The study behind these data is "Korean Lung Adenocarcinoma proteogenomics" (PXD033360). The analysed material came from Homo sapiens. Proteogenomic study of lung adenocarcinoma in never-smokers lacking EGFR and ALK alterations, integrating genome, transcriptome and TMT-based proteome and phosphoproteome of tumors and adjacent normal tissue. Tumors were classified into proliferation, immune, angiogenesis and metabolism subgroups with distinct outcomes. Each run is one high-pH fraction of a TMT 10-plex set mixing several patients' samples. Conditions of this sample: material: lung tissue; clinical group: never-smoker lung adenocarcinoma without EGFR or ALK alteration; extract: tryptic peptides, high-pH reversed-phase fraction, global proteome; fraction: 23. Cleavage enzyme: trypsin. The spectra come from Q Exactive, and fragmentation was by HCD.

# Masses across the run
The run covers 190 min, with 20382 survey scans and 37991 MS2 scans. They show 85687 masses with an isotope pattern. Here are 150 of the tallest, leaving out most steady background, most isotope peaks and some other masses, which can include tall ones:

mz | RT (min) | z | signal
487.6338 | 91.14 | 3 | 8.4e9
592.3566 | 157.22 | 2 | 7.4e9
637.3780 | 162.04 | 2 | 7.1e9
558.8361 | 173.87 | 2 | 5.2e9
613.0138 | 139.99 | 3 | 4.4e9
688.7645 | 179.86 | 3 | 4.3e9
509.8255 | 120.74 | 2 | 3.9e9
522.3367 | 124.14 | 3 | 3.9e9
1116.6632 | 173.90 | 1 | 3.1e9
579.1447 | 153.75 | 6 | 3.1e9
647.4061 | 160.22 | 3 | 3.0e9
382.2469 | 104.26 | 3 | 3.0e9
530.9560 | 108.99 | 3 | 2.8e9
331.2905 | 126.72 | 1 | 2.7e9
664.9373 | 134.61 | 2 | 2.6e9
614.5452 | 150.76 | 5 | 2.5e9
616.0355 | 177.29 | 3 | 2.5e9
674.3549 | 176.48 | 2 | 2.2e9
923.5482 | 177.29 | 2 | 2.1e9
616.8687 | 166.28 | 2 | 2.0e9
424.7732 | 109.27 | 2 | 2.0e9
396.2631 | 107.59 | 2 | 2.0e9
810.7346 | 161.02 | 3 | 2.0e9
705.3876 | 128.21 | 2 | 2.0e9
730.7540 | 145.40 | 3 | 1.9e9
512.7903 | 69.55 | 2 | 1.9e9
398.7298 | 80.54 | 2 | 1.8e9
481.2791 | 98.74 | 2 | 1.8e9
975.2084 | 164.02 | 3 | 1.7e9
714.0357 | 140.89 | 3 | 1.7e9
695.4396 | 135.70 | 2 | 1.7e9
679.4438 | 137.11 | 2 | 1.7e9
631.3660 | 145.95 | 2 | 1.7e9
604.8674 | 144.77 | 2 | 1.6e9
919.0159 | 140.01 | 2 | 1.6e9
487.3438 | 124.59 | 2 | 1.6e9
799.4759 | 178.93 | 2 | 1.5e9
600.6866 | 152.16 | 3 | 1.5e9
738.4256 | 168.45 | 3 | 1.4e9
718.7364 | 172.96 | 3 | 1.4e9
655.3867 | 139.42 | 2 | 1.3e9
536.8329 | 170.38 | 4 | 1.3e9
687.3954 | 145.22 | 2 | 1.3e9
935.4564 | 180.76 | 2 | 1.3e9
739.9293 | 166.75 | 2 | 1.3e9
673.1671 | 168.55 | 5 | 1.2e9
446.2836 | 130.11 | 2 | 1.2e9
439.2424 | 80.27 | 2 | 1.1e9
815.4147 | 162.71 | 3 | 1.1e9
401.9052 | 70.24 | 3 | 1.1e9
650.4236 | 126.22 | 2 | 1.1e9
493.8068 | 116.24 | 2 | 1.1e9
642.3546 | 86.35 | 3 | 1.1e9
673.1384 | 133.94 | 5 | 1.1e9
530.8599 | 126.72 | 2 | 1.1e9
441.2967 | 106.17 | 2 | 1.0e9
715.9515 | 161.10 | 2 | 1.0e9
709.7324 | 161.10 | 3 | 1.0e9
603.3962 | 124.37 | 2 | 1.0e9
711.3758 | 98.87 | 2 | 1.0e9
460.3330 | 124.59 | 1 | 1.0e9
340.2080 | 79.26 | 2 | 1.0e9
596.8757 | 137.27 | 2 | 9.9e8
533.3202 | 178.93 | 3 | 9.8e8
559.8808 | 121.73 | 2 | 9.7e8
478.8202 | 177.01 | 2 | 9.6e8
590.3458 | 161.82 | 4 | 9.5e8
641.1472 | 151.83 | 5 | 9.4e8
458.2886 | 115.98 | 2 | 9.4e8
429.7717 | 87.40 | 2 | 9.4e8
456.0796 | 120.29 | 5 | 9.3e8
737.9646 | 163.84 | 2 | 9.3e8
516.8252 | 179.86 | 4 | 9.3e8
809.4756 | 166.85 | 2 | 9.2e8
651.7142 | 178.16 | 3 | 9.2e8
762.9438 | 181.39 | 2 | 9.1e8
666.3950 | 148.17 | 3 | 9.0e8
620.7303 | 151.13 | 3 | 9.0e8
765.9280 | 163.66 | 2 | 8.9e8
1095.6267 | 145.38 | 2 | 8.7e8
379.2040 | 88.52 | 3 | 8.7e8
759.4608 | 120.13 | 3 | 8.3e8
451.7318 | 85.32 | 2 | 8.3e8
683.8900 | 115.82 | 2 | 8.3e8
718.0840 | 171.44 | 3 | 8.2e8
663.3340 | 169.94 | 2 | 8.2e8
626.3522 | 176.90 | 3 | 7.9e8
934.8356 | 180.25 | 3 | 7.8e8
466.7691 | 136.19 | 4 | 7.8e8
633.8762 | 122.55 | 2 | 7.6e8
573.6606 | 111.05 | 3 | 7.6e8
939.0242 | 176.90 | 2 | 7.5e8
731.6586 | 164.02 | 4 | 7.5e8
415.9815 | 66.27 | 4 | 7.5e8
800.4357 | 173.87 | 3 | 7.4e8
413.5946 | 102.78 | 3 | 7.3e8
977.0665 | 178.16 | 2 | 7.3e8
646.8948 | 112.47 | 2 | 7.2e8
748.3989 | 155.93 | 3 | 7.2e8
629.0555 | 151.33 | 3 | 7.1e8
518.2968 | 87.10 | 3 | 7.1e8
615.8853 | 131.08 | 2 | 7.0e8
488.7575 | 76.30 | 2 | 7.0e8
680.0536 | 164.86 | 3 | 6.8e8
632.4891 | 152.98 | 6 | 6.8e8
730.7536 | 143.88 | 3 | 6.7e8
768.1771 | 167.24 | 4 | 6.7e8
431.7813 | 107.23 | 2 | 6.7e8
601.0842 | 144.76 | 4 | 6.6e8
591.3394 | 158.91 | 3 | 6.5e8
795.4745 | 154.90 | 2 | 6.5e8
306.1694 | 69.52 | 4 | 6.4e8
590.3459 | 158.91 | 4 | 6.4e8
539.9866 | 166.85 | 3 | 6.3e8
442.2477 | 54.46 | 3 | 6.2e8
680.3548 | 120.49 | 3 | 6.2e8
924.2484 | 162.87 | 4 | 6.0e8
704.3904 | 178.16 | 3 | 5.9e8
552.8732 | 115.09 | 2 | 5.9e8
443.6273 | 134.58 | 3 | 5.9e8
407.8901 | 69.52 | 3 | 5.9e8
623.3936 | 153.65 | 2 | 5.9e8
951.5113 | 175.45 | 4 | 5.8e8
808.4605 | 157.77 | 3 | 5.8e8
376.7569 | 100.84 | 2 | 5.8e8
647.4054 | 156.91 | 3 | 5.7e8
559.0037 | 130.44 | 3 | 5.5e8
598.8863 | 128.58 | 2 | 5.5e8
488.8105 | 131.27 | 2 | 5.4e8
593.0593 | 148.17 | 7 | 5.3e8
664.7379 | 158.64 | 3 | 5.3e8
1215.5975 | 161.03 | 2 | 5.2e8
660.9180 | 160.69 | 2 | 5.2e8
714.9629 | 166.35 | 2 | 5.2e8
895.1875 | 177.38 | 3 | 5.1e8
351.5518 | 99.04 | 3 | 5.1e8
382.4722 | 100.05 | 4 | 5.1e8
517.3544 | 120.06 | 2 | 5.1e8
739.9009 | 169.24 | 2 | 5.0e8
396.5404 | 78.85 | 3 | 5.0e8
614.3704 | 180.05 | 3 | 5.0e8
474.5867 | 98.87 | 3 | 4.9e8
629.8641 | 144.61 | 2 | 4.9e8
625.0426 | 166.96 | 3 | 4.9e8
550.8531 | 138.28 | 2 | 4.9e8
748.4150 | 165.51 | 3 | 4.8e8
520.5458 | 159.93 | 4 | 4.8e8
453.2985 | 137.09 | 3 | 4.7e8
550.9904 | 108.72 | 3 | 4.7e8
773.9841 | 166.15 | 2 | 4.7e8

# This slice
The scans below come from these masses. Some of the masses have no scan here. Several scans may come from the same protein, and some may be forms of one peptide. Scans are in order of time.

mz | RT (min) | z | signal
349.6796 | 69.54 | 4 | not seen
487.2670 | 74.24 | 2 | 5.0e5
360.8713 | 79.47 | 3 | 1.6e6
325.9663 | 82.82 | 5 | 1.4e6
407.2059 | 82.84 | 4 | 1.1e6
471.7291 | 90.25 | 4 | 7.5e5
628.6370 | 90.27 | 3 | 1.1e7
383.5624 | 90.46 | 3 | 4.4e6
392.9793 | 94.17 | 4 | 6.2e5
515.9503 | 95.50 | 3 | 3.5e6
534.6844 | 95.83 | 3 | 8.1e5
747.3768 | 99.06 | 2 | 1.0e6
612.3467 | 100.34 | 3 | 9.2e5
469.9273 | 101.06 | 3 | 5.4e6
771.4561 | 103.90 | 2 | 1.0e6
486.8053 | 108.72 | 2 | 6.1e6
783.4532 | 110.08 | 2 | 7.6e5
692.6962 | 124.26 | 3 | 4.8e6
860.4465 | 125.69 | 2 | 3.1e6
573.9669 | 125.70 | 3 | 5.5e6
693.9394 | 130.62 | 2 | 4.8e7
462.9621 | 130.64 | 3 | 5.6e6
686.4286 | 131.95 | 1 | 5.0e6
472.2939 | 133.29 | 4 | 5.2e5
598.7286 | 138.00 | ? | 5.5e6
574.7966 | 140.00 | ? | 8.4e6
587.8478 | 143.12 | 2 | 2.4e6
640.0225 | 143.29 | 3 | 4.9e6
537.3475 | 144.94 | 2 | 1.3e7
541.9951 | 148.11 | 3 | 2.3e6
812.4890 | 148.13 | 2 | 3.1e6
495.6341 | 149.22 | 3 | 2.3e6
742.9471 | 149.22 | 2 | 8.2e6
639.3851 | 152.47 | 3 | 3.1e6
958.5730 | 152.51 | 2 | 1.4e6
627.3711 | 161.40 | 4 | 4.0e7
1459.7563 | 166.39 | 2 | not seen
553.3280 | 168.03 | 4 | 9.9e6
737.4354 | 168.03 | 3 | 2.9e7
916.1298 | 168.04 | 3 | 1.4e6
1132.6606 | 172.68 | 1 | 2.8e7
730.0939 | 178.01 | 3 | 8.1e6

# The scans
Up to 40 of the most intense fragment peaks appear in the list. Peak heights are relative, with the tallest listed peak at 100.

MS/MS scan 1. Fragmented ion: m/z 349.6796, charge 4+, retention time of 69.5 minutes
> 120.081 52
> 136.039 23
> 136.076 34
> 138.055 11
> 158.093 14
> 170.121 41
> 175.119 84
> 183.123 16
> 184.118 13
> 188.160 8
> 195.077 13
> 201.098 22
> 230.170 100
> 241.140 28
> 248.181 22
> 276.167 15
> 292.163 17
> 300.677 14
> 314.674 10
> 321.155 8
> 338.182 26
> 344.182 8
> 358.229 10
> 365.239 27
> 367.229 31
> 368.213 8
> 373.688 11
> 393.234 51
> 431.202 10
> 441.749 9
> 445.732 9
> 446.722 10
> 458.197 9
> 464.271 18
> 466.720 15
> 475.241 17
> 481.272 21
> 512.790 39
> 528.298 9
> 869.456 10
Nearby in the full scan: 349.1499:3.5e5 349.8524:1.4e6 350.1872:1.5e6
First choice: (tmt)-YAADRN(deam)HYR (98%)
Source protein: Y-box-binding protein 1 (YBX1, P67809)
Fragment matches: y1 +R (175.119), y2 +Y (338.182), y3 +H (475.241), y5^2 +RN(deam) (373.688), y6^2 +D (431.202), y7^2 +A (466.720), b1 +(tmt)-Y (393.234), b2 +A (464.271), y1-NH3 (158.093), y2-NH3 (321.155), a1 (365.239), int ADRN(deam) (458.197), imm(Y) (136.076), intact tag (230.170)

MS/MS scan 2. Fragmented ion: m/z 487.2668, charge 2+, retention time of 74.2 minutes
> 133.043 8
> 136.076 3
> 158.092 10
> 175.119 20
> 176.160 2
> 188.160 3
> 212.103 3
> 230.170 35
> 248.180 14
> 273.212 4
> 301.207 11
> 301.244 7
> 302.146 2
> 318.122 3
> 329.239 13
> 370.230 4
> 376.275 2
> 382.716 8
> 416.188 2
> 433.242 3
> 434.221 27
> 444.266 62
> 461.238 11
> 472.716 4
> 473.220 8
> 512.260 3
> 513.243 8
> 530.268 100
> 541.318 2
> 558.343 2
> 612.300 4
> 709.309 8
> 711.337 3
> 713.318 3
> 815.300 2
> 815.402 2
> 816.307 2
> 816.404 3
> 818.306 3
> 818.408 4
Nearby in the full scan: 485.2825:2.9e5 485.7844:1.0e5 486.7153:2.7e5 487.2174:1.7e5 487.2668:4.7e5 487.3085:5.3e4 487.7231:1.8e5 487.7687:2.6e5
First choice: no confident match

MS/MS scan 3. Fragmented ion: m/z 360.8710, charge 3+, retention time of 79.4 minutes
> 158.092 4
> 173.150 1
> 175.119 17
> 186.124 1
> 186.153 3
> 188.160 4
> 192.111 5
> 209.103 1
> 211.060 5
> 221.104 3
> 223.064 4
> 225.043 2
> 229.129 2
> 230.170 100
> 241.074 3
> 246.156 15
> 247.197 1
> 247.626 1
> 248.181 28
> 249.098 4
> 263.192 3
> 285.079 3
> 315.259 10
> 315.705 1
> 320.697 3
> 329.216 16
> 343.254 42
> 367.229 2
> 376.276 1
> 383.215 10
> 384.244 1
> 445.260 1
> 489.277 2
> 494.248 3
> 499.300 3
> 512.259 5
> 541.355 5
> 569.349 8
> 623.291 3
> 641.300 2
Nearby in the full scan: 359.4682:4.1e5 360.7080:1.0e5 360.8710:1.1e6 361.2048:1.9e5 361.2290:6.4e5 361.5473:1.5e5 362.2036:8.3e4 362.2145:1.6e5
First choice: (tmt)-LPEEHAR (99%)
Source protein: Protein kinase C zeta type (PRKCZ, Q05513) (or a close relative)
Fragment matches: y1 +R (175.119), y2 +A (246.156), y3 +H (383.215), y3^2 (192.111), y4 +E (512.259), y5 +E (641.300), b1 +(tmt)-L (343.254), b3 +PE (569.349), y1-NH3 (158.092), y2-NH3 (229.129), y4-H2O (494.248), y4-H2O^2 (247.626), y5-H2O (623.291), a1 (315.259), a3 (541.355), int HA (209.103), intact tag (230.170)

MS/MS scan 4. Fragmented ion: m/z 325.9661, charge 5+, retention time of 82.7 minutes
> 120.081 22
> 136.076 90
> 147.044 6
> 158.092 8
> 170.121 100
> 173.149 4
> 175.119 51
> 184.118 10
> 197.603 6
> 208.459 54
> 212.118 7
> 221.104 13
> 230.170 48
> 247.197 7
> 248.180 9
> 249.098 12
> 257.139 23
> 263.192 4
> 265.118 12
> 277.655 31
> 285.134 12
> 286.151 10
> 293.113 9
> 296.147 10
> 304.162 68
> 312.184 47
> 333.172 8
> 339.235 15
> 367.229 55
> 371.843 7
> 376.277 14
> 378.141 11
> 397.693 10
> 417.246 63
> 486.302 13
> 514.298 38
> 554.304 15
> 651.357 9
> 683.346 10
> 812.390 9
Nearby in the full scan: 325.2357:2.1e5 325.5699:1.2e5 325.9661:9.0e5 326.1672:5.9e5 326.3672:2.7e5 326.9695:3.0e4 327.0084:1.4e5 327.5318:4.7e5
First choice: (tmt)-HFHYEEHLER (99%)
Source protein: Regulator of cell cycle RGCC (RGCC, Q9H4X1)
Fragment matches: y1 +R (175.119), y2 +E (304.162), y3 +L (417.246), y4 +H (554.304), y4^2 (277.655), y5 +E (683.346), y6 +E (812.390), b1 +(tmt)-H (367.229), b1^2 (184.118), b2 +F (514.298), b3 +H (651.357), y1-NH3 (158.092), y2-H2O (286.151), y5-H2O^2 (333.172), y6-H2O^2 (397.693), a1 (339.235), a2 (486.302), int FH-CO (257.139), int YE-CO (265.118), int FH (285.134), int YE (293.113), imm(F) (120.081), imm(Y) (136.076), intact tag (230.170)

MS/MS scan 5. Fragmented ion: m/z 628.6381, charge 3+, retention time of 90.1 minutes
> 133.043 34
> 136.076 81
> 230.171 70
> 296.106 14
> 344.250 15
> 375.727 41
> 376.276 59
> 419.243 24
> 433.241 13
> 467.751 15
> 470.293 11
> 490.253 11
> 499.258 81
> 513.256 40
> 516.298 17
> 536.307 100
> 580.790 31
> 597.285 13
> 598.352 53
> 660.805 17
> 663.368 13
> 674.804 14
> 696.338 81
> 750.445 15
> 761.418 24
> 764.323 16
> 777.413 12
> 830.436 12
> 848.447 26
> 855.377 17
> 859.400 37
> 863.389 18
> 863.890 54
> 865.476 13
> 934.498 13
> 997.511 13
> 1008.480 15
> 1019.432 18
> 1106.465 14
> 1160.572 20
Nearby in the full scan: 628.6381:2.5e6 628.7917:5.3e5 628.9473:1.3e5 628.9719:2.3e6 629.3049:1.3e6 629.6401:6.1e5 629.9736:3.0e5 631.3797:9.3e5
First choice: (tmt)-RTQYSC(cam)YC(cam)C(cam)K(tmt) (99%)
Source protein: Testin (TES, Q9UGI8)
Fragment matches: y1 +K(tmt) (376.276), y2 +C(cam) (536.307), y3 +C(cam) (696.338), y4 +Y (859.400), y5 +C(cam) (1019.432), y6 +S (1106.465), b5 (865.476), b5^2 (433.241), b6^2 +C(cam) (513.256), b8^2 +YC(cam) (674.804), b2-NH3 (470.293), b3-NH3 (598.352), b4-NH3 (761.418), b5-NH3 (848.447), b6-NH3 (1008.480), imm(C(cam)) (133.043), imm(Y) (136.076), intact tag (230.171)

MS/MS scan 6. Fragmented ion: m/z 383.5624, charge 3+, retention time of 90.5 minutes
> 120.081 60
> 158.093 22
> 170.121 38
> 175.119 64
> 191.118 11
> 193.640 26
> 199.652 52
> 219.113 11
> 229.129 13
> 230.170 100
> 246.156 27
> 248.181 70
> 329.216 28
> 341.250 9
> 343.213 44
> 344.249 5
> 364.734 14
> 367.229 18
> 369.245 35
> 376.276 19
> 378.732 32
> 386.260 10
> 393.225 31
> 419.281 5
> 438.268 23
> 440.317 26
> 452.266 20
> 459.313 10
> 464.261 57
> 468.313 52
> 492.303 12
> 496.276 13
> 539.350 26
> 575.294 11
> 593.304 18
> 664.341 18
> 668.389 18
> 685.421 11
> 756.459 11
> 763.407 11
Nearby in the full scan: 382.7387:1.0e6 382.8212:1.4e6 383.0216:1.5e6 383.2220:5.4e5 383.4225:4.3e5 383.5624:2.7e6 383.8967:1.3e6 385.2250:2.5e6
First choice: (tmt)-RVAEAFAR (99%)
Source protein: Glycerol-3-phosphate dehydrogenase 1-like protein (GPD1L, Q8N335)
Fragment matches: y1 +R (175.119), y2 +A (246.156), y3 +F (393.225), y4 +A (464.261), y5 +E (593.304), y6 +A (664.341), y7 +V (763.407), b1^2 +(tmt)-R (193.640), b4 +VAE (685.421), b4^2 (343.213), b5 +A (756.459), b5^2 (378.732), b6^2 +F (452.266), y1-NH3 (158.093), y2-NH3 (229.129), y5-H2O (575.294), b2-NH3 (468.313), b3-NH3 (539.350), b4-NH3 (668.389), int AF-CO (191.118), int AF (219.113), imm(F) (120.081), intact tag (230.170)

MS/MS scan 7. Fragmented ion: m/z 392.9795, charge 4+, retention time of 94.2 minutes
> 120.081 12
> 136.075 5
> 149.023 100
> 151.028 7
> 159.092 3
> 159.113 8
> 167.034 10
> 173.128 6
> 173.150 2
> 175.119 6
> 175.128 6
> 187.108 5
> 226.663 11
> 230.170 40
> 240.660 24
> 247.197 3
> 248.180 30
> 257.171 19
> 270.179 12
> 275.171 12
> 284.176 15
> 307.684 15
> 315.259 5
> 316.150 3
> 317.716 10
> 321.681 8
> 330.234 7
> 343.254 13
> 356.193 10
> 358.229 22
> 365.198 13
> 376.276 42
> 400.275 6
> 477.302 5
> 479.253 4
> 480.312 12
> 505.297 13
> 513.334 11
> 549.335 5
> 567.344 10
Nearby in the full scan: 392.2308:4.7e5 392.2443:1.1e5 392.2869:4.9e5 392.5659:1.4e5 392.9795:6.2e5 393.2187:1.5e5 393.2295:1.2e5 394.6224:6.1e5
First choice: (tmt)-QFHSVEVHK(tmt) (99%)
Source protein: Protein Aster-A (GRAMD1A, Q96CP6)
Fragment matches: y1 +K(tmt) (376.276), y2 +H (513.334), y2^2 (257.171), b1 +(tmt)-Q (358.229), b2 +F (505.297), b3^2 +H (321.681), b4^2 +S (365.198), b6^2 +VE (479.253), b4-H2O^2 (356.193), a1 (330.234), a2 (477.302), int SVE (316.150), imm(F) (120.081), intact tag (230.170)

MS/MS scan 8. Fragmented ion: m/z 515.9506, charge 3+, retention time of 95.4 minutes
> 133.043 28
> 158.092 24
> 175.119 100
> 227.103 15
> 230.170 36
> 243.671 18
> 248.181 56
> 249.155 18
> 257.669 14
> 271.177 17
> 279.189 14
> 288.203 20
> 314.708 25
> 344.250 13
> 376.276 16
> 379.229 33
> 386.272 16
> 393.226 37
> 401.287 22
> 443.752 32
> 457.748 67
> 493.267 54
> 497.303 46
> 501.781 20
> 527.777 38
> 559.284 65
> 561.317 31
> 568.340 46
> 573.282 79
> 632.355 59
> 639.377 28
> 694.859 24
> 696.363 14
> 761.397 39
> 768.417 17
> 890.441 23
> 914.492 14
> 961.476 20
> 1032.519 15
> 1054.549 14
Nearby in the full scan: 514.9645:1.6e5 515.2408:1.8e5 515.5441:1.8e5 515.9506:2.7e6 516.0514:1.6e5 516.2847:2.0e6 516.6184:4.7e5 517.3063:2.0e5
First choice: (tmt)-RQAAEEAC(cam)ILR (99%)
Source protein: C-type lectin domain family 14 member A (CLEC14A, Q86T13)
Fragment matches: y1 +R (175.119), y2 +L (288.203), y3 +I (401.287), y4 +C(cam) (561.317), y5 +A (632.355), y6 +E (761.397), y7 +E (890.441), y8 +A (961.476), y9 +A (1032.519), b1 +(tmt)-R (386.272), b2^2 +Q (257.669), b5^2 +AAE (393.226), b6 +E (914.492), b6^2 (457.748), b7^2 +A (493.267), b8^2 +C(cam) (573.282), y1-NH3 (158.092), y2-NH3 (271.177), b2-NH3 (497.303), b2-NH3^2 (249.155), b3-NH3 (568.340), b4-NH3 (639.377), b5-NH3 (768.417), imm(C(cam)) (133.043), intact tag (230.170)

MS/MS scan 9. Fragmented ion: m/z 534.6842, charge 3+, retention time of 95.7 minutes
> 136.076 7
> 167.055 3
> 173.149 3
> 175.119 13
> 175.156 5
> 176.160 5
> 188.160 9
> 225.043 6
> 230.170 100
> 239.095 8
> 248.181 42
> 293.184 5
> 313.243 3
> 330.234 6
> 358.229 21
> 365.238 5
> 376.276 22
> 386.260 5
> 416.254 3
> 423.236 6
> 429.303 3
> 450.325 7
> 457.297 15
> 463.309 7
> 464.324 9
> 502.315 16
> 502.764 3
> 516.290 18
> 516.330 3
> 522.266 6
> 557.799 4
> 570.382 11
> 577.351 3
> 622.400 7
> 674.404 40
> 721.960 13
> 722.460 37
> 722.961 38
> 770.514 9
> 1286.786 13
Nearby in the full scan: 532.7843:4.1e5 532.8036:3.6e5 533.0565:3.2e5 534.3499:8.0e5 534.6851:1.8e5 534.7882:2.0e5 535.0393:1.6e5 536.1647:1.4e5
First choice: (tmt)-QVIK(tmt)PNSK(tmt) at M+1 (99%)
Source protein: Unconventional myosin-Vc (MYO5C, Q9NQX4)
Fragment matches: y1 +K(tmt) (376.276), y2 +S (463.309), y3 +N (577.351), y4 +P (674.404), y5^2 +K(tmt) (516.330), b1 +(tmt)-Q (358.229), b2 +V (457.297), b3 +I (570.382), b4^2 +K(tmt) (464.324), a1 (330.234), a2 (429.303), intact tag (230.170)

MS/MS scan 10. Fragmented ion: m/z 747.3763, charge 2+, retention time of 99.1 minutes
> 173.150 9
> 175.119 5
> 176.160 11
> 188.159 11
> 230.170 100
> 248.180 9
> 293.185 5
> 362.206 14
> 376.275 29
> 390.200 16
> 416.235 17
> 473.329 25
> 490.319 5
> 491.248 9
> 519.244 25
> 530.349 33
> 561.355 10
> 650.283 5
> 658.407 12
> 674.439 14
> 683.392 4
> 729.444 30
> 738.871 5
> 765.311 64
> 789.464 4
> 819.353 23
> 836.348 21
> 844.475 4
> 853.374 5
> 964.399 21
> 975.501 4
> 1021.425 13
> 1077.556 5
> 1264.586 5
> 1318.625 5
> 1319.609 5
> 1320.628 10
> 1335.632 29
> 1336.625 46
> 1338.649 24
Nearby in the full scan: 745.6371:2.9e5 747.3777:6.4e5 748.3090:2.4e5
First choice: (tmt)-C(cam)EMDAQGPK(tmt) (99%)
Source protein: Testin (TES, Q9UGI8)
Fragment matches: y1 +K(tmt) (376.275), y2 +P (473.329), y3 +G (530.349), y4 +Q (658.407), y5 +A (729.444), y6 +D (844.475), b1 +(tmt)-C(cam) (390.200), b2 +E (519.244), b3 +M (650.283), b4 +D (765.311), b5 +A (836.348), b6 +Q (964.399), b7 +G (1021.425), a1 (362.206), a2 (491.248), prec-NH3^2 (738.871), intact tag (230.170)

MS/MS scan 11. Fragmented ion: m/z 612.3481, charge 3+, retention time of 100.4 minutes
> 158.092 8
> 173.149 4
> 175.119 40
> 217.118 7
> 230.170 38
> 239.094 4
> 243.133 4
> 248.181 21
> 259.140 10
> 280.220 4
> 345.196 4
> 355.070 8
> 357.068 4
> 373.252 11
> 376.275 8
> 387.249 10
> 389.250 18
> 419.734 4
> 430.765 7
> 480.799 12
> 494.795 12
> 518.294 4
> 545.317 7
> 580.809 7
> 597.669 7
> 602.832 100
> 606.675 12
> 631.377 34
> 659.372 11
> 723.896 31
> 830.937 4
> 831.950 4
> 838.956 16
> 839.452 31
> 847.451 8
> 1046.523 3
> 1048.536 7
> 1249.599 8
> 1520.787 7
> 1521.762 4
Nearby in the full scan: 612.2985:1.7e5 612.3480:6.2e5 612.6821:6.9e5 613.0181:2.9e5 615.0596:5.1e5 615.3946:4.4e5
First choice: (tmt)-K(tmt)GESQTDIEITR (99%)
Source protein: T-complex protein 1 subunit gamma (CCT3, P49368)
Fragment matches: y1 +R (175.119), y3 +IT (389.250), y4 +E (518.294), y5 +I (631.377), y7 +TD (847.451), b3^2 +(tmt)-K(tmt)GE (387.249), b4^2 +S (430.765), b5^2 +Q (494.795), b6^2 +T (545.317), b7^2 +D (602.832), b8^2 +I (659.372), b9^2 +E (723.896), y1-NH3 (158.092), y2-NH3 (259.140), prec-NH3^3 (606.675), int IE (243.133), intact tag (230.170)

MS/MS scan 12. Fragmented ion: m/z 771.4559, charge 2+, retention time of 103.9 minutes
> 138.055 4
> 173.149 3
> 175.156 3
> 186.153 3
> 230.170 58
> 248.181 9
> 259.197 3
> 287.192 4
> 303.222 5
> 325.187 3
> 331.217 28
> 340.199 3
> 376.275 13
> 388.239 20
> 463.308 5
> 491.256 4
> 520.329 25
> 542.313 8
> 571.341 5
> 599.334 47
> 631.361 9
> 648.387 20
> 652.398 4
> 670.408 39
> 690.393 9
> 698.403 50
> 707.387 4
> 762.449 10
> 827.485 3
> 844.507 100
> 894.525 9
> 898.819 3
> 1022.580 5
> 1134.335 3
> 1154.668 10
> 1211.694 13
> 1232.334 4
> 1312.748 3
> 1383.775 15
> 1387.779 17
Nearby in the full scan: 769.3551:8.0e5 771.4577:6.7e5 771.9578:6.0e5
First choice: (tmt)-TGPGGVPVQGSK(tmt) (99%)
Source protein: Y-box-binding protein 1 (YBX1, P67809)
Fragment matches: y1 +K(tmt) (376.275), y2 +S (463.308), y3 +G (520.329), y4 +Q (648.387), y6 +PV (844.507), y10 (1154.668), y11 +G (1211.694), b1 +(tmt)-T (331.217), b2 +G (388.239), b4 +PG (542.313), b5 +G (599.334), b6 +V (698.403), b8 +PV (894.525), b9 +Q (1022.580), y4-NH3 (631.361), y6-NH3 (827.485), a1 (303.222), a5 (571.341), a6 (670.408), prec-H2O^2 (762.449), int PVQ (325.187), intact tag (230.170)

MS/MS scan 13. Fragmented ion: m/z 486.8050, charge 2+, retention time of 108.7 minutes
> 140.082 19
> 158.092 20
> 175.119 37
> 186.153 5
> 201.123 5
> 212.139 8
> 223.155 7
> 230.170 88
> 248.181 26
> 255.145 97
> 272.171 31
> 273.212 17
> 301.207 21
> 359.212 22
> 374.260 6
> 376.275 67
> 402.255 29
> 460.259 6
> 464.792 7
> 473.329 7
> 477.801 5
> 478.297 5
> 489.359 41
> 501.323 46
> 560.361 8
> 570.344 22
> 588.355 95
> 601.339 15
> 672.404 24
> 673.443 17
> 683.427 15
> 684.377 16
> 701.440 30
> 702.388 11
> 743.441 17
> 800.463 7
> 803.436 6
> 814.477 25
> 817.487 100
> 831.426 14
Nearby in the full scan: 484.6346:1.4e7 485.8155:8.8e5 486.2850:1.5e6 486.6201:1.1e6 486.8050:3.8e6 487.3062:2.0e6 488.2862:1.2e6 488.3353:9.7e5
First choice: (tmt)-ATSVLPR (55%) / (tmt)-ATVSLPR (15%)
These differ by one swap of neighbours.
Source protein: Spermatogenesis-associated protein 7 (SPATA7, Q9P0W8), if the peptide is right
Fragment matches under the best match: y1 +R (175.119), y2 +P (272.171), y6 (672.404), b1 +(tmt)-A (301.207), b2 +T (402.255), b4 +SV (588.355), b5 +L (701.440), y1-NH3 (158.092), y2-NH3 (255.145), b4-H2O (570.344), b5-H2O (683.427), a1 (273.212), a2 (374.260), a4 (560.361), a5 (673.443), prec-H2O^2 (477.801), prec-NH3^2 (478.297), intact tag (230.170)

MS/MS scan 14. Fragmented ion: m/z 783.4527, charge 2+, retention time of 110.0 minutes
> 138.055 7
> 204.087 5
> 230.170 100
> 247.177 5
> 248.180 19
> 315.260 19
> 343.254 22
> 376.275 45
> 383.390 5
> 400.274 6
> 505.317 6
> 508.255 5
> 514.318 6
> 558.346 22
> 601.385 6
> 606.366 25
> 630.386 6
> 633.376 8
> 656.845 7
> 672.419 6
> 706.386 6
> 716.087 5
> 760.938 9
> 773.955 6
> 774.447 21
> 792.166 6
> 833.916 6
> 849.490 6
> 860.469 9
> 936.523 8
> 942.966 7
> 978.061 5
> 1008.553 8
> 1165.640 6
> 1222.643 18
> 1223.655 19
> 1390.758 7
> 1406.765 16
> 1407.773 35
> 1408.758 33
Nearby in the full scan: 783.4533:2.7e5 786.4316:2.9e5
First choice: (tmt)-LGGTASGSVTEK(tmt) at M+1 (99%)
Source protein: FHF complex subunit HOOK-interacting protein 2B (FHIP2B, Q86V87)
Fragment matches: y1 +K(tmt) (376.275), y2 +E (505.317), y3 +T (606.366), y6 +GSV (849.490), y7 +S (936.523), y10 +GTA (1165.640), y11 +G (1222.643), b1 +(tmt)-L (343.254), b2 +G (400.274), b4 +GT (558.346), b8 (860.469), a1 (315.260), prec-H2O^2 (773.955), prec-NH3^2 (774.447), intact tag (230.170), y11 isotope (1223.655)

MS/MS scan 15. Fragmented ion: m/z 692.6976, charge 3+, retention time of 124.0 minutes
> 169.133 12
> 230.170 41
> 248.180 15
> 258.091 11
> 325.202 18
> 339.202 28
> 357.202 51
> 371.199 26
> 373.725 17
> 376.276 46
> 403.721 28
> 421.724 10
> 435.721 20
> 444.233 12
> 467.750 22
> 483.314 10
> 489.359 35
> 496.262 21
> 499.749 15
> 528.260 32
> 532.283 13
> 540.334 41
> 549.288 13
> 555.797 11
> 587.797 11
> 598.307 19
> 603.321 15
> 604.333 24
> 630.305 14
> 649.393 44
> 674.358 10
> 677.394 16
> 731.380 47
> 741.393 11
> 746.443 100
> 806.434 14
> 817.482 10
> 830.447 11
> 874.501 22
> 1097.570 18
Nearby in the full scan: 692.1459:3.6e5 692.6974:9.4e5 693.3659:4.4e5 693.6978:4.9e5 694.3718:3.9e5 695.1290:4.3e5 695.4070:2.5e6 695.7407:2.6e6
First choice: (tmt)-M(ox)GLGHEQGFGAPC(cam)LK(tmt) (99%)
Source protein: Testin (TES, Q9UGI8)
Fragment matches: y1 +K(tmt) (376.276), y2 +L (489.359), y3 +C(cam) (649.393), y3^2 (325.202), y4 +P (746.443), y4^2 (373.725), y5 +A (817.482), y6 +G (874.501), b4 (604.333), b5 +H (741.393), b5^2 (371.199), b6^2 +E (435.721), b7^2 +Q (499.749), b8^2 +G (528.260), b10^2 +FG (630.305), b3-CH4SO (483.314), b4-CH4SO (540.334), b5-CH4SO (677.394), b6-CH4SO (806.434), int PC(cam) (258.091), intact tag (230.170)

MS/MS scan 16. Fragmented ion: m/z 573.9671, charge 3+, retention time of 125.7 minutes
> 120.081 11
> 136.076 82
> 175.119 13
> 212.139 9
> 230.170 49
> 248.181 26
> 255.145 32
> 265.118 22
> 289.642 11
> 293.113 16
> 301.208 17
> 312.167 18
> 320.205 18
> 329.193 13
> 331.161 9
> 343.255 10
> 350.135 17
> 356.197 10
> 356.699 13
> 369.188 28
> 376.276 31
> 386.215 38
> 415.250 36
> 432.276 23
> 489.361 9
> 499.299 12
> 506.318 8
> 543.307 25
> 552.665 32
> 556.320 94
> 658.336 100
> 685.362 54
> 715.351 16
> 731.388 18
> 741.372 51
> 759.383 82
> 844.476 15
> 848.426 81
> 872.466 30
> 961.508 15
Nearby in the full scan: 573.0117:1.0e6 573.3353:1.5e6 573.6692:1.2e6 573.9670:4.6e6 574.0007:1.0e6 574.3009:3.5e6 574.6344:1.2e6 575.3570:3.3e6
First choice: (tmt)-ANQDTIYEGIGGPR (99%)
Source protein: Collagen alpha-1(V) chain (COL5A1, P20908)
Fragment matches: y1 +R (175.119), y3 +GP (329.193), y4 +G (386.215), y5 +I (499.299), y6 +G (556.320), y7 +E (685.362), y8 +Y (848.426), y9 +I (961.508), b1 +(tmt)-A (301.208), b2 +N (415.250), b3 +Q (543.307), b4 +D (658.336), b5 +T (759.383), b6 +I (872.466), y2-NH3 (255.145), y3-NH3 (312.167), y4-NH3 (369.188), b5-H2O (741.372), a5 (731.388), a6 (844.476), int YE-CO (265.118), int YE (293.113), int YEG (350.135), imm(Y) (136.076), intact tag (230.170)

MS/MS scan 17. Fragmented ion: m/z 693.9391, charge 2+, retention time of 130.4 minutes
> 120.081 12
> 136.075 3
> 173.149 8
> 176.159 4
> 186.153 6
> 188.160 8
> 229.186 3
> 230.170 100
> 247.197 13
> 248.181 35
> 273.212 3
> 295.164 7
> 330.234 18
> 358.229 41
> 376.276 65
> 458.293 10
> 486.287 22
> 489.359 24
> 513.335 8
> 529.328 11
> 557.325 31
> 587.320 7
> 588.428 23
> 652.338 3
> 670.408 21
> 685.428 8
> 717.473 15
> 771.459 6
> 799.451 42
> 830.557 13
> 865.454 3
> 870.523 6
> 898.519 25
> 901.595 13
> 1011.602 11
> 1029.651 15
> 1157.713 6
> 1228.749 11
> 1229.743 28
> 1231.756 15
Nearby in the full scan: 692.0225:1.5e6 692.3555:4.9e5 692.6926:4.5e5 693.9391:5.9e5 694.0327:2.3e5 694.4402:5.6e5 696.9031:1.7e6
First choice: (tmt)-QQALEVIK(tmt) (99%)
Source protein: Ribosome maturation protein SBDS (SBDS, Q9Y3A5)
Fragment matches: y1 +K(tmt) (376.276), y2 +I (489.359), y3 +V (588.428), y4 +E (717.473), y5 +L (830.557), y6 +A (901.595), y7 +Q (1029.651), b1 +(tmt)-Q (358.229), b2 +Q (486.287), b3 +A (557.325), b4 +L (670.408), b5 +E (799.451), b6 +V (898.519), b7 +I (1011.602), a1 (330.234), a2 (458.293), a3 (529.328), a5 (771.459), a6 (870.523), prec-NH3^2 (685.428), intact tag (230.170)

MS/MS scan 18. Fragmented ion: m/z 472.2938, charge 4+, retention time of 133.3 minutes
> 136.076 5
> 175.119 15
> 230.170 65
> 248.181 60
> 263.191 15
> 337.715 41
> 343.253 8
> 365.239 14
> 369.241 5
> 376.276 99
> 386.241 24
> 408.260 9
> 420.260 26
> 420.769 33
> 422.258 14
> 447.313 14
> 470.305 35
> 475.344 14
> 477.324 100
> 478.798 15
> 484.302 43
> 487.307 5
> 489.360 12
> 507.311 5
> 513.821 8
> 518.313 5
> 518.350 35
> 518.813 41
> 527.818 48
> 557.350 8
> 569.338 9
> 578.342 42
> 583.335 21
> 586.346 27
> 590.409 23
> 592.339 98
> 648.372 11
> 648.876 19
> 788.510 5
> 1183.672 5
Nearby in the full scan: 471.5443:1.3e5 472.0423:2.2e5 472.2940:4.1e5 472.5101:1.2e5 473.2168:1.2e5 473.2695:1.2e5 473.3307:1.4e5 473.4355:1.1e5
First choice: (tmt)-RNVMILTNPVAAK(tmt) at M+1 (99%)
Source protein: Testin (TES, Q9UGI8)
Fragment matches: y1 +K(tmt) (376.276), y2 +A (447.313), y3 +A (518.350), b5^2 (422.258), b6^2 +L (478.798), b8^2 +TN (586.346), intact tag (230.170)

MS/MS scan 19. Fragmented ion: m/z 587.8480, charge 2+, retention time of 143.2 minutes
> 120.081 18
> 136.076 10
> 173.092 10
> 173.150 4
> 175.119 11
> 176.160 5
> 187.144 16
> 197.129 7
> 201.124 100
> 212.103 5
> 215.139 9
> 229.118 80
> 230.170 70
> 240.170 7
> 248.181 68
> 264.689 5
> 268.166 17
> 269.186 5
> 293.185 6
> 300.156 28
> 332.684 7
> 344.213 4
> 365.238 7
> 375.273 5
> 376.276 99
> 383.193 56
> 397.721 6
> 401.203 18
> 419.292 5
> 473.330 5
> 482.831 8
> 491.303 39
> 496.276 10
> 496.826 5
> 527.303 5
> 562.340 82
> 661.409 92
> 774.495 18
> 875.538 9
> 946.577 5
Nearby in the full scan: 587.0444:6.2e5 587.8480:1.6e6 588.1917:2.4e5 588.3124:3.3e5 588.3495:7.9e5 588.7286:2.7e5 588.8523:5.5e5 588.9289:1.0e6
First choice: DIATIVADK(tmt) (99%)
Source protein: Ribosome maturation protein SBDS (SBDS, Q9Y3A5)
Fragment matches: y1 +K(tmt) (376.276), y2 +D (491.303), y3 +A (562.340), y4 +V (661.409), y5 +I (774.495), y6 +T (875.538), y7 +A (946.577), b2 +DI (229.118), b3 +A (300.156), b4 +T (401.203), b4-H2O (383.193), b5-H2O (496.276), a2 (201.124), int AT (173.092), int TI-CO (187.144), int TI-H2O (197.129), int TI (215.139), intact tag (230.170)

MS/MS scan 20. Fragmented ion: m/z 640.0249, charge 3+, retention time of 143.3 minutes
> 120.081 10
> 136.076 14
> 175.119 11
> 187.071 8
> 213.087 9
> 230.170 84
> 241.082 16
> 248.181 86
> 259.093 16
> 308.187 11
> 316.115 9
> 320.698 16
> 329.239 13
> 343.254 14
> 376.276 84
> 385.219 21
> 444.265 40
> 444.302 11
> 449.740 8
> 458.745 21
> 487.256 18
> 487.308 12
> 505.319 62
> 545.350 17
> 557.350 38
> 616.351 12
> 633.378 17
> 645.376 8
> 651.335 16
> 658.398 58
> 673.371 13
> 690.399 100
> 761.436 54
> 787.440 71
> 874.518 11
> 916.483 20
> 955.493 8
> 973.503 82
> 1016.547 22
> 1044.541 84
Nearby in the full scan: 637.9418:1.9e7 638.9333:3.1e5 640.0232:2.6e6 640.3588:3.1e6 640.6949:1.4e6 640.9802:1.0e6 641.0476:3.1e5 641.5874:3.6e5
First choice: (tmt)-VDLTEEGALAGQEK(tmt) (99%)
Source protein: Ras-related protein Rab-20 (RAB20, Q9NX57)
Fragment matches: y1 +K(tmt) (376.276), y2 +E (505.319), y3 +Q (633.378), y4 +G (690.399), y5 +A (761.436), y6 +L (874.518), b1 +(tmt)-V (329.239), b2 +D (444.265), b3 +L (557.350), b4 +T (658.398), b5 +E (787.440), b6 +E (916.483), b7 +G (973.503), b8 +A (1044.541), y2-H2O (487.308), y3-NH3 (616.351), y3-H2O^2 (308.187), y4-NH3 (673.371), b7-H2O (955.493), a8 (1016.547), int EG (187.071), int EE-H2O (241.082), int EE (259.093), int EEG (316.115), intact tag (230.170)

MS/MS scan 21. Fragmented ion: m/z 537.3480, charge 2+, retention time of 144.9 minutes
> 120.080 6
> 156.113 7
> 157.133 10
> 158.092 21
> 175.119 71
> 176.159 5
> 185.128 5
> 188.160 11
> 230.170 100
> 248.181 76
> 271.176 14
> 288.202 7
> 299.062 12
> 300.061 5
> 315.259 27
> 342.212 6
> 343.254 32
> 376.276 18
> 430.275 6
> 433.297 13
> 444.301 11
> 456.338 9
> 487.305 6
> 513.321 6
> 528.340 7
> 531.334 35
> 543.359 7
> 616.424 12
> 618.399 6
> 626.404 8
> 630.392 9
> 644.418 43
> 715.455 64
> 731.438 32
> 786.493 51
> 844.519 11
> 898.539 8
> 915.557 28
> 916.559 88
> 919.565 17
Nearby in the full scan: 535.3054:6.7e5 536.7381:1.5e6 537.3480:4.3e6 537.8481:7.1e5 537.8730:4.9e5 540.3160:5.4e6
First choice: (tmt)-LTSLAALR (99%)
Source protein: Unconventional myosin-Vc (MYO5C, Q9NQX4)
Fragment matches: y1 +R (175.119), y2 +L (288.202), y4 +AA (430.275), y5 +L (543.359), y6 +S (630.392), y7 +T (731.438), b1 +(tmt)-L (343.254), b2 +T (444.301), b3 +S (531.334), b4 +L (644.418), b5 +A (715.455), b6 +A (786.493), y1-NH3 (158.092), y2-NH3 (271.176), y3-NH3 (342.212), b3-H2O (513.321), b4-H2O (626.404), a1 (315.259), a4 (616.424), prec-H2O^2 (528.340), int LA-CO (157.133), int LA (185.128), intact tag (230.170)

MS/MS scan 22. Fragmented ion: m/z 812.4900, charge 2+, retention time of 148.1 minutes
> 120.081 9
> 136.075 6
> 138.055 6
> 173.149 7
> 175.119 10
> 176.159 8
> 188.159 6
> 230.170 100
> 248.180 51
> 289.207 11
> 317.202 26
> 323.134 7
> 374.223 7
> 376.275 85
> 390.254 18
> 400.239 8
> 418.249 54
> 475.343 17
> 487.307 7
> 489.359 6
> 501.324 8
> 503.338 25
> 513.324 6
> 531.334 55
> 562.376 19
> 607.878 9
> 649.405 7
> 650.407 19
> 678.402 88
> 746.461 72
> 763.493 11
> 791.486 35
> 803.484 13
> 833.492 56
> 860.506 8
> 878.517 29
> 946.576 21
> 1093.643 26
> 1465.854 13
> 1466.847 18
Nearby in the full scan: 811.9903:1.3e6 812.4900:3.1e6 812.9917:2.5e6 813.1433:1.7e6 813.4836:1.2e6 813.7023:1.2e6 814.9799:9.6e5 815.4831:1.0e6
First choice: (tmt)-STIFISPSSVK(tmt) (99%)
Source protein: Protein ITPRID2 (ITPRID2, P28290)
Fragment matches: y1 +K(tmt) (376.275), y2 +V (475.343), y3 +S (562.376), y4 +S (649.405), y5 +P (746.461), y6 +S (833.492), y7 +I (946.576), y8 +F (1093.643), b1 +(tmt)-S (317.202), b2 +T (418.249), b3 +I (531.334), b4 +F (678.402), b5 +I (791.486), b6 +S (878.517), b2-H2O (400.239), b3-H2O (513.324), b6-H2O (860.506), a1 (289.207), a2 (390.254), a3 (503.338), a4 (650.407), a5 (763.493), prec-H2O^2 (803.484), imm(F) (120.081), intact tag (230.170)

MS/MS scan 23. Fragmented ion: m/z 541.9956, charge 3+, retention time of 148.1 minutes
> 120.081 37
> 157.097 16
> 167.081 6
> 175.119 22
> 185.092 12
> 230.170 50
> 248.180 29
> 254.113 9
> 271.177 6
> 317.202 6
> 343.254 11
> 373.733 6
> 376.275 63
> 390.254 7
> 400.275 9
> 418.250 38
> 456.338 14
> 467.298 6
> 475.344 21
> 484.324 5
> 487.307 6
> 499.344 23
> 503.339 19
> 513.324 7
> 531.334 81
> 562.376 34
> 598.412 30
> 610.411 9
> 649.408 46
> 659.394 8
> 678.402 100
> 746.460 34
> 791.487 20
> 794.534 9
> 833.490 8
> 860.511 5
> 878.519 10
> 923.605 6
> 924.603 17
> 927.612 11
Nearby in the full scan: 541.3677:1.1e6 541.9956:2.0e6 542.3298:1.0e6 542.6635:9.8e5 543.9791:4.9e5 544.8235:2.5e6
Same neutral mass as scan 22, at another charge and at about the same time. Shared peaks include scan 22's b5, b6, y1, y2, y3, y4, y5 and y6.
First choice: (tmt)-STIFISPSSVK(tmt) (99%)
Source protein: Protein ITPRID2 (ITPRID2, P28290)
Fragment matches: y1 +K(tmt) (376.275), y2 +V (475.344), y3 +S (562.376), y4 +S (649.408), y5 +P (746.460), y5^2 (373.733), y6 +S (833.490), b1 +(tmt)-S (317.202), b2 +T (418.250), b3 +I (531.334), b4 +F (678.402), b5 +I (791.487), b6 +S (878.519), b3-H2O (513.324), b6-H2O (860.511), a2 (390.254), a3 (503.339), int SP-CO (157.097), int SP-H2O (167.081), int SP (185.092), imm(F) (120.081), intact tag (230.170)

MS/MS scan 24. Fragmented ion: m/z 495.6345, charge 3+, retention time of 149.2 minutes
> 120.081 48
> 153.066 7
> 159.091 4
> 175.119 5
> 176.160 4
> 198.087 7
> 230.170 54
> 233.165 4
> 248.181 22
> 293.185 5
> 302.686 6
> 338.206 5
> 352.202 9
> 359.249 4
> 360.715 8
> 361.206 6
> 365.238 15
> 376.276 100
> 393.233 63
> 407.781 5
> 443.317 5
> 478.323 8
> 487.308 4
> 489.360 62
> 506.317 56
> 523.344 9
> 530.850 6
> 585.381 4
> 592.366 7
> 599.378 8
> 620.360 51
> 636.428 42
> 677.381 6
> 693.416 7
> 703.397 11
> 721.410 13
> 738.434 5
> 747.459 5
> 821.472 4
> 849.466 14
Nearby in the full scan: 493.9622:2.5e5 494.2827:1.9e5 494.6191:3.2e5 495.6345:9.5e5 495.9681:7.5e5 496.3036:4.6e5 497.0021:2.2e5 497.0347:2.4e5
First choice: (tmt)-YLNTQFIK(tmt) (99%)
Source protein: Cullin-2 (CUL2, Q13617)
Fragment matches: y1 +K(tmt) (376.276), y2 +I (489.360), y3 +F (636.428), b1 +(tmt)-Y (393.233), b2 +L (506.317), b3 +N (620.360), b4 +T (721.410), b5 +Q (849.466), y1-NH3 (359.249), y4-NH3 (747.459), b4-H2O (703.397), a1 (365.238), a2 (478.323), a3 (592.366), a4 (693.416), a5 (821.472), imm(F) (120.081), intact tag (230.170)

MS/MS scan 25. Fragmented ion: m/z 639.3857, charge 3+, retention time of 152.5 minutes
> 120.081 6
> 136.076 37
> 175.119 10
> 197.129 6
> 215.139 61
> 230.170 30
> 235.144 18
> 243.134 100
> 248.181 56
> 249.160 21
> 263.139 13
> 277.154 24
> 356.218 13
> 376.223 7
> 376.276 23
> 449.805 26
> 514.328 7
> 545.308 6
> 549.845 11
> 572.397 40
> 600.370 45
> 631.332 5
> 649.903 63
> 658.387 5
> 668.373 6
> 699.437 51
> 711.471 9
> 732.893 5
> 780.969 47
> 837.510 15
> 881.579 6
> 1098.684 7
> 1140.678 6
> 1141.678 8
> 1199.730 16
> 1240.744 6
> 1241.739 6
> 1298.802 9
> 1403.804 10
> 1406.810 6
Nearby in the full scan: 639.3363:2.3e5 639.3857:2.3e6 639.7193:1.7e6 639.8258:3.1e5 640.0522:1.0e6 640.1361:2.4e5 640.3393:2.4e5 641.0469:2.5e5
First choice: LEIYVVTAEGLRPVK(tmt) (99%)
Source protein: DNA damage-binding protein 1 (DDB1, Q16531)
Fragment matches: y1 +K(tmt) (376.276), y3 +PV (572.397), y6^2 +GLR (449.805), y7^2 +E (514.328), y8 +A (1098.684), y8^2 (549.845), y9 +T (1199.730), y9^2 (600.370), y10 +V (1298.802), y10^2 (649.903), y11^2 +V (699.437), y12^2 +Y (780.969), y13^2 +I (837.510), b2 +LE (243.134), b3 +I (356.218), y4-NH3 (711.471), y6-NH3 (881.579), a2 (215.139), int PV (197.129), int YV-CO (235.144), int IY-CO (249.160), int YV (263.139), int IY (277.154), int IYV (376.223), imm(Y) (136.076), intact tag (230.170)

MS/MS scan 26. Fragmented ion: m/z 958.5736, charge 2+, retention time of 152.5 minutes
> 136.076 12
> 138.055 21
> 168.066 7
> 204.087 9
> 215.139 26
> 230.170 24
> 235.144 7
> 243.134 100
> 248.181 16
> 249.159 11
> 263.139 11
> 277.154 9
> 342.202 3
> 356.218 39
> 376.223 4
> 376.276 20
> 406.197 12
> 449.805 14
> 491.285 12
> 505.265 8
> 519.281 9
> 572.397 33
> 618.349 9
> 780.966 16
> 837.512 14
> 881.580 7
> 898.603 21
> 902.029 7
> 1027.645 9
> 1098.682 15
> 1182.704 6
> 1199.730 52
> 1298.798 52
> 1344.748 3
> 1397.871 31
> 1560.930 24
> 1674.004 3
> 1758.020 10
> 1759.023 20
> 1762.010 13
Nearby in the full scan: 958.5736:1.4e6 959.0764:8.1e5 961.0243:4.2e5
Same neutral mass as scan 25, at another charge and at about the same time. The peaks in common include scan 25's b3, y1, y3, y8, y9, y10, y12^2 and y13^2.
First choice: LEIYVVTAEGLRPVK(tmt) (99%)
Source protein: DNA damage-binding protein 1 (DDB1, Q16531)
Fragment matches: y1 +K(tmt) (376.276), y3 +PV (572.397), y6 +GLR (898.603), y7 +E (1027.645), y8 +A (1098.682), y9 +T (1199.730), y10 +V (1298.798), y11 +V (1397.871), y12 +Y (1560.930), y12^2 (780.966), y13 +I (1674.004), y13^2 (837.512), y14^2 +E (902.029), b2 +LE (243.134), b3 +I (356.218), b4 +Y (519.281), b5 +V (618.349), b12 (1344.748), y6-NH3 (881.580), y9-NH3 (1182.704), a2 (215.139), a4 (491.285), int YV-CO (235.144), int IY-CO (249.159), int YV (263.139), int IY (277.154), int IYV (376.223), int EIY (406.197), int EIYV (505.265), imm(Y) (136.076), intact tag (230.170)

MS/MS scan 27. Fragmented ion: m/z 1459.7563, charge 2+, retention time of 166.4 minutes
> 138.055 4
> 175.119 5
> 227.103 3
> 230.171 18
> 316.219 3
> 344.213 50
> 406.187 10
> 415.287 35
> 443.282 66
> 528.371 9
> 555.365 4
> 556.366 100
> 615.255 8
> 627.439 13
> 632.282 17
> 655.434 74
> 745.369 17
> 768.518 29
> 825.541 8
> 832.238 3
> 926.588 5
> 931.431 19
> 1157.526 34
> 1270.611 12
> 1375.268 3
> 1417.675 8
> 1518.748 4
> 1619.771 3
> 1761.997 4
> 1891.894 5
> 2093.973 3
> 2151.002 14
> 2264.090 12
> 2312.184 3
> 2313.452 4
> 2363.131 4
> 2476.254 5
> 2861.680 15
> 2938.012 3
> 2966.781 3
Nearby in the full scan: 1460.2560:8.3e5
First choice: (tmt)-NVLVIGTTGSQTTFLPEGELPEC(cam)AR (99%)
Source protein: Protein DDI1 homolog 2 (DDI2, Q5TDH0)
Fragment matches: y1 +R (175.119), y3 +C(cam)A (406.187), y5 +PE (632.282), y6 +L (745.369), y8 +GE (931.431), y10 +PE (1157.526), y11 +L (1270.611), y12 +F (1417.675), y14 +TT (1619.771), y17 +GSQ (1891.894), y19 +TT (2093.973), y20 +G (2151.002), y21 +I (2264.090), y23 +LV (2476.254), b1 +(tmt)-N (344.213), b2 +V (443.282), b3 +L (556.366), b4 +V (655.434), b5 +I (768.518), b6 +G (825.541), b7 +T (926.588), b15 (1761.997), y5-NH3 (615.255), a1 (316.219), a2 (415.287), a3 (528.371), a4 (627.439), int PE (227.103), intact tag (230.171)

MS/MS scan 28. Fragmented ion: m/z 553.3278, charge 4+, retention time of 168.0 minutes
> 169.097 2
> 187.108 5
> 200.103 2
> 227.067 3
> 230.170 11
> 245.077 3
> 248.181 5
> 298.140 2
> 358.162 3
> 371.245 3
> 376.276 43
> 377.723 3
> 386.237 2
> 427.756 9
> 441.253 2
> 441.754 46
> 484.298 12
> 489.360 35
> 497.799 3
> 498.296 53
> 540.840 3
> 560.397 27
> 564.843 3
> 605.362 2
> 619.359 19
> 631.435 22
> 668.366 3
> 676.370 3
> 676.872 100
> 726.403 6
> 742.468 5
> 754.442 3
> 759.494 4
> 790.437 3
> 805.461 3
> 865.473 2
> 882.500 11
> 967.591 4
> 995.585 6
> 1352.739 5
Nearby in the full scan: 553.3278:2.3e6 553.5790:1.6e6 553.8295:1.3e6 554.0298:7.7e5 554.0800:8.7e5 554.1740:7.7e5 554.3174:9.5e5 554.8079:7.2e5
First choice: (tmt)-RPEAAQLLEDVQAALK(tmt) (99%)
Source protein: Cysteine--tRNA ligase, cytoplasmic (CARS1, P49589)
Fragment matches: y1 +K(tmt) (376.276), y2 +L (489.360), y3 +A (560.397), y4 +A (631.435), y5 +Q (759.494), b5 (754.442), b5^2 (377.723), b6 +Q (882.500), b6^2 (441.754), b7 +L (995.585), b7^2 (498.296), b9^2 +LE (619.359), b10 +D (1352.739), b10^2 (676.872), b11^2 +V (726.403), b12^2 +Q (790.437), y5-NH3 (742.468), b6-NH3 (865.473), b10-NH3^2 (668.366), a7 (967.591), int AQ (200.103), int ED-H2O (227.067), int ED (245.077), int PEA (298.140), int LED (358.162), intact tag (230.170)

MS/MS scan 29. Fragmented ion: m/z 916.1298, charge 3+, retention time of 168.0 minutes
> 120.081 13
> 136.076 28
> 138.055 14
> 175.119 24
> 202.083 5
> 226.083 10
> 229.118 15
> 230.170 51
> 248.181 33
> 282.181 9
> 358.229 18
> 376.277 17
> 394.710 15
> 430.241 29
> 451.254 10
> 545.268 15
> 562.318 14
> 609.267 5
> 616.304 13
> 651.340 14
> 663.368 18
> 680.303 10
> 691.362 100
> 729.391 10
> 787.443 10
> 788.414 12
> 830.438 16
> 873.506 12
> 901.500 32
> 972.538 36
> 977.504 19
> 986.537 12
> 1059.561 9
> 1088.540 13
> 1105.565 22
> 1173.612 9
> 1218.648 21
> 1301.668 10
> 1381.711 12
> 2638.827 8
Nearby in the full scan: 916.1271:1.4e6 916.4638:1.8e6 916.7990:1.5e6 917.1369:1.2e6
First choice: (tmt)-QFGEPLASNQYLQFTLADM(ox)ATR (99%)
Source protein: Isobutyryl-CoA dehydrogenase, mitochondrial (ACAD8, Q9UKU7)
Fragment matches: y1 +R (175.119), y5 (609.267), y6 +A (680.303), b1 +(tmt)-Q (358.229), b3 +FG (562.318), b4 +E (691.362), b5 +P (788.414), b6 +L (901.500), b7 +A (972.538), b8 +S (1059.561), b9 +N (1173.612), b10 +Q (1301.668), y4-CH4SO (430.241), y5-CH4SO (545.268), y6-CH4SO (616.304), y7-CH4SO (729.391), y8-CH4SO (830.438), y9-CH4SO (977.504), y10-CH4SO (1105.565), y11-CH4SO (1218.648), y12-CH4SO (1381.711), a4 (663.368), a6 (873.506), int SN (202.083), int PLA (282.181), imm(F) (120.081), imm(Y) (136.076), intact tag (230.170)

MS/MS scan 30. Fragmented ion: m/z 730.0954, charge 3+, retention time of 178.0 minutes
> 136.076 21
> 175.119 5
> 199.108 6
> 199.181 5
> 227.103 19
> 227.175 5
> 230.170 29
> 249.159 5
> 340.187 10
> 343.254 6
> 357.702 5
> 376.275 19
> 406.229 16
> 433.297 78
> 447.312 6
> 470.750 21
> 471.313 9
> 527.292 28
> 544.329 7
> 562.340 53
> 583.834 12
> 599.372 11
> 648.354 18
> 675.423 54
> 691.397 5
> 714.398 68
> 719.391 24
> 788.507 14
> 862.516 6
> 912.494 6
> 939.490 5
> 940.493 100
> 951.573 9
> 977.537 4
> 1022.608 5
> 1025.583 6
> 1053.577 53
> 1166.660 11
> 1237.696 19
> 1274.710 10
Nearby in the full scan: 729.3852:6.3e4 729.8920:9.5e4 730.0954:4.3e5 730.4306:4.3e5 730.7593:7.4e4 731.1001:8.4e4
First choice: (tmt)-IQQDPELLAYILEGK(tmt) (99%)
Source protein: FHF complex subunit HOOK-interacting protein 2B (FHIP2B, Q86V87)
Fragment matches: y1 +K(tmt) (376.275), y2 +G (433.297), y3 +E (562.340), y4 +L (675.423), y5 +I (788.507), y6 +Y (951.573), y7 +A (1022.608), b1 +(tmt)-I (343.254), b2 +Q (471.313), b3 +Q (599.372), b4 +D (714.398), b6 +PE (940.493), b7 +L (1053.577), b8 +L (1166.660), b9 +A (1237.696), y3-H2O (544.329), a6 (912.494), a7 (1025.583), int PE-CO (199.108), int LL-CO (199.181), int PE (227.103), int LL (227.175), int PEL (340.187), imm(Y) (136.076), intact tag (230.170)

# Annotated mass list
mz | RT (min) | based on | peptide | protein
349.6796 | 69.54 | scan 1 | (tmt)-YAADRN(deam)HYR | YBX1
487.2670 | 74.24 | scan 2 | unassigned | -
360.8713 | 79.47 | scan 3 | (tmt)-LPEEHAR | PRKCZ (or a close relative)
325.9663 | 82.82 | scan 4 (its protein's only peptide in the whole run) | (tmt)-HFHYEEHLER | RGCC (rests on one peptide)
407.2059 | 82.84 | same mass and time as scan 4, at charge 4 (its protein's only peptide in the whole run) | (tmt)-HFHYEEHLER | RGCC (rests on one peptide)
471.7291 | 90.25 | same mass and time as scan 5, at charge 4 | (tmt)-RTQYSC(cam)YC(cam)C(cam)K(tmt) | TES
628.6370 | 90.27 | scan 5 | (tmt)-RTQYSC(cam)YC(cam)C(cam)K(tmt) | TES
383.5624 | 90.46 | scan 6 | (tmt)-RVAEAFAR | GPD1L
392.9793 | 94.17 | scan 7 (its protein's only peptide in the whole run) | (tmt)-QFHSVEVHK(tmt) | GRAMD1A (rests on one peptide)
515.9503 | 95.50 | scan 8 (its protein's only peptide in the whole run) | (tmt)-RQAAEEAC(cam)ILR | CLEC14A (rests on one peptide)
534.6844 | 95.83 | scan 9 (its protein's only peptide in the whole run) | (tmt)-QVIK(tmt)PNSK(tmt) at M+1 | MYO5C (rests on one peptide)
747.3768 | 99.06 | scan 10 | (tmt)-C(cam)EMDAQGPK(tmt) | TES
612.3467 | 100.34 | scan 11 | (tmt)-K(tmt)GESQTDIEITR | CCT3
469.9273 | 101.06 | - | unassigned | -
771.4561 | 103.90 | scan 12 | (tmt)-TGPGGVPVQGSK(tmt) | YBX1
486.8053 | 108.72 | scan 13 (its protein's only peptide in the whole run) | (tmt)-ATSVLPR (uncertain) | SPATA7, if the peptide is right (rests on one peptide)
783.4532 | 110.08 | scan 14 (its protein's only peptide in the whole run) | (tmt)-LGGTASGSVTEK(tmt) at M+1 | FHIP2B (rests on one peptide)
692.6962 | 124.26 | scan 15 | (tmt)-M(ox)GLGHEQGFGAPC(cam)LK(tmt) | TES
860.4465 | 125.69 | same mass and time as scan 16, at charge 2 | (tmt)-ANQDTIYEGIGGPR | COL5A1
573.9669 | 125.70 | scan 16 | (tmt)-ANQDTIYEGIGGPR | COL5A1
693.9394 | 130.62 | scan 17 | (tmt)-QQALEVIK(tmt) | SBDS
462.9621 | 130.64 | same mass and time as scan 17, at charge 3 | (tmt)-QQALEVIK(tmt) | SBDS
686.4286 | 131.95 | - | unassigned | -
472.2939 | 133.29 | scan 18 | (tmt)-RNVMILTNPVAAK(tmt) at M+1 | TES
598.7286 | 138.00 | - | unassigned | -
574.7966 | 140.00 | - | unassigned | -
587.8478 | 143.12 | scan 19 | DIATIVADK(tmt) | SBDS
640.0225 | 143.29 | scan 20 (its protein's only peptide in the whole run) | (tmt)-VDLTEEGALAGQEK(tmt) | RAB20 (rests on one peptide)
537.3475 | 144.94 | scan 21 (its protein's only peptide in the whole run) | (tmt)-LTSLAALR | MYO5C (rests on one peptide)
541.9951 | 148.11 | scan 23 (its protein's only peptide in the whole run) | (tmt)-STIFISPSSVK(tmt) | ITPRID2 (rests on one peptide)
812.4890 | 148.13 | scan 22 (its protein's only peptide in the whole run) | (tmt)-STIFISPSSVK(tmt) | ITPRID2 (rests on one peptide)
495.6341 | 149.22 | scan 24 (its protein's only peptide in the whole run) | (tmt)-YLNTQFIK(tmt) | CUL2 (rests on one peptide)
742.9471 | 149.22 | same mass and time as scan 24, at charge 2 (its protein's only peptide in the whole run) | (tmt)-YLNTQFIK(tmt) | CUL2 (rests on one peptide)
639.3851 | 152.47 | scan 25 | LEIYVVTAEGLRPVK(tmt) | DDB1
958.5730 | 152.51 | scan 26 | LEIYVVTAEGLRPVK(tmt) | DDB1
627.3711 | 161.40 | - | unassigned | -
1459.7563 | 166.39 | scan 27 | (tmt)-NVLVIGTTGSQTTFLPEGELPEC(cam)AR | DDI2
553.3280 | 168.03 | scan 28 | (tmt)-RPEAAQLLEDVQAALK(tmt) | CARS1
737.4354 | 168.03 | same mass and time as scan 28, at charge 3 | (tmt)-RPEAAQLLEDVQAALK(tmt) | CARS1
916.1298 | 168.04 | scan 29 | (tmt)-QFGEPLASNQYLQFTLADM(ox)ATR | ACAD8
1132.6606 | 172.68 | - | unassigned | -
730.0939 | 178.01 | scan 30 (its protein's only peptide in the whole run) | (tmt)-IQQDPELLAYILEGK(tmt) | FHIP2B (rests on one peptide)

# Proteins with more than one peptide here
- Scans 1 and 12: 2 peptides of Y-box-binding protein 1 (YBX1, P67809). These scans cover residues 126-146 of its 324 residues.
- Scans 5, 10, 15 and 18: 4 peptides of Testin (TES, Q9UGI8). These scans cover residues 10-24, 89-101, 196-204 and 231-240 of its 421 residues.
- Scans 9 and 21: 2 peptides of Unconventional myosin-Vc (MYO5C, Q9NQX4). These scans cover residues 611-618 and 912-919 of its 1742 residues.
- Scans 14 and 30: 2 peptides of FHF complex subunit HOOK-interacting protein 2B (FHIP2B, Q86V87). These scans cover residues 139-150 and 163-177 of its 743 residues.
- Scans 17 and 19: 2 peptides of Ribosome maturation protein SBDS (SBDS, Q9Y3A5). These scans cover residues 110-118 and 152-159 of its 250 residues.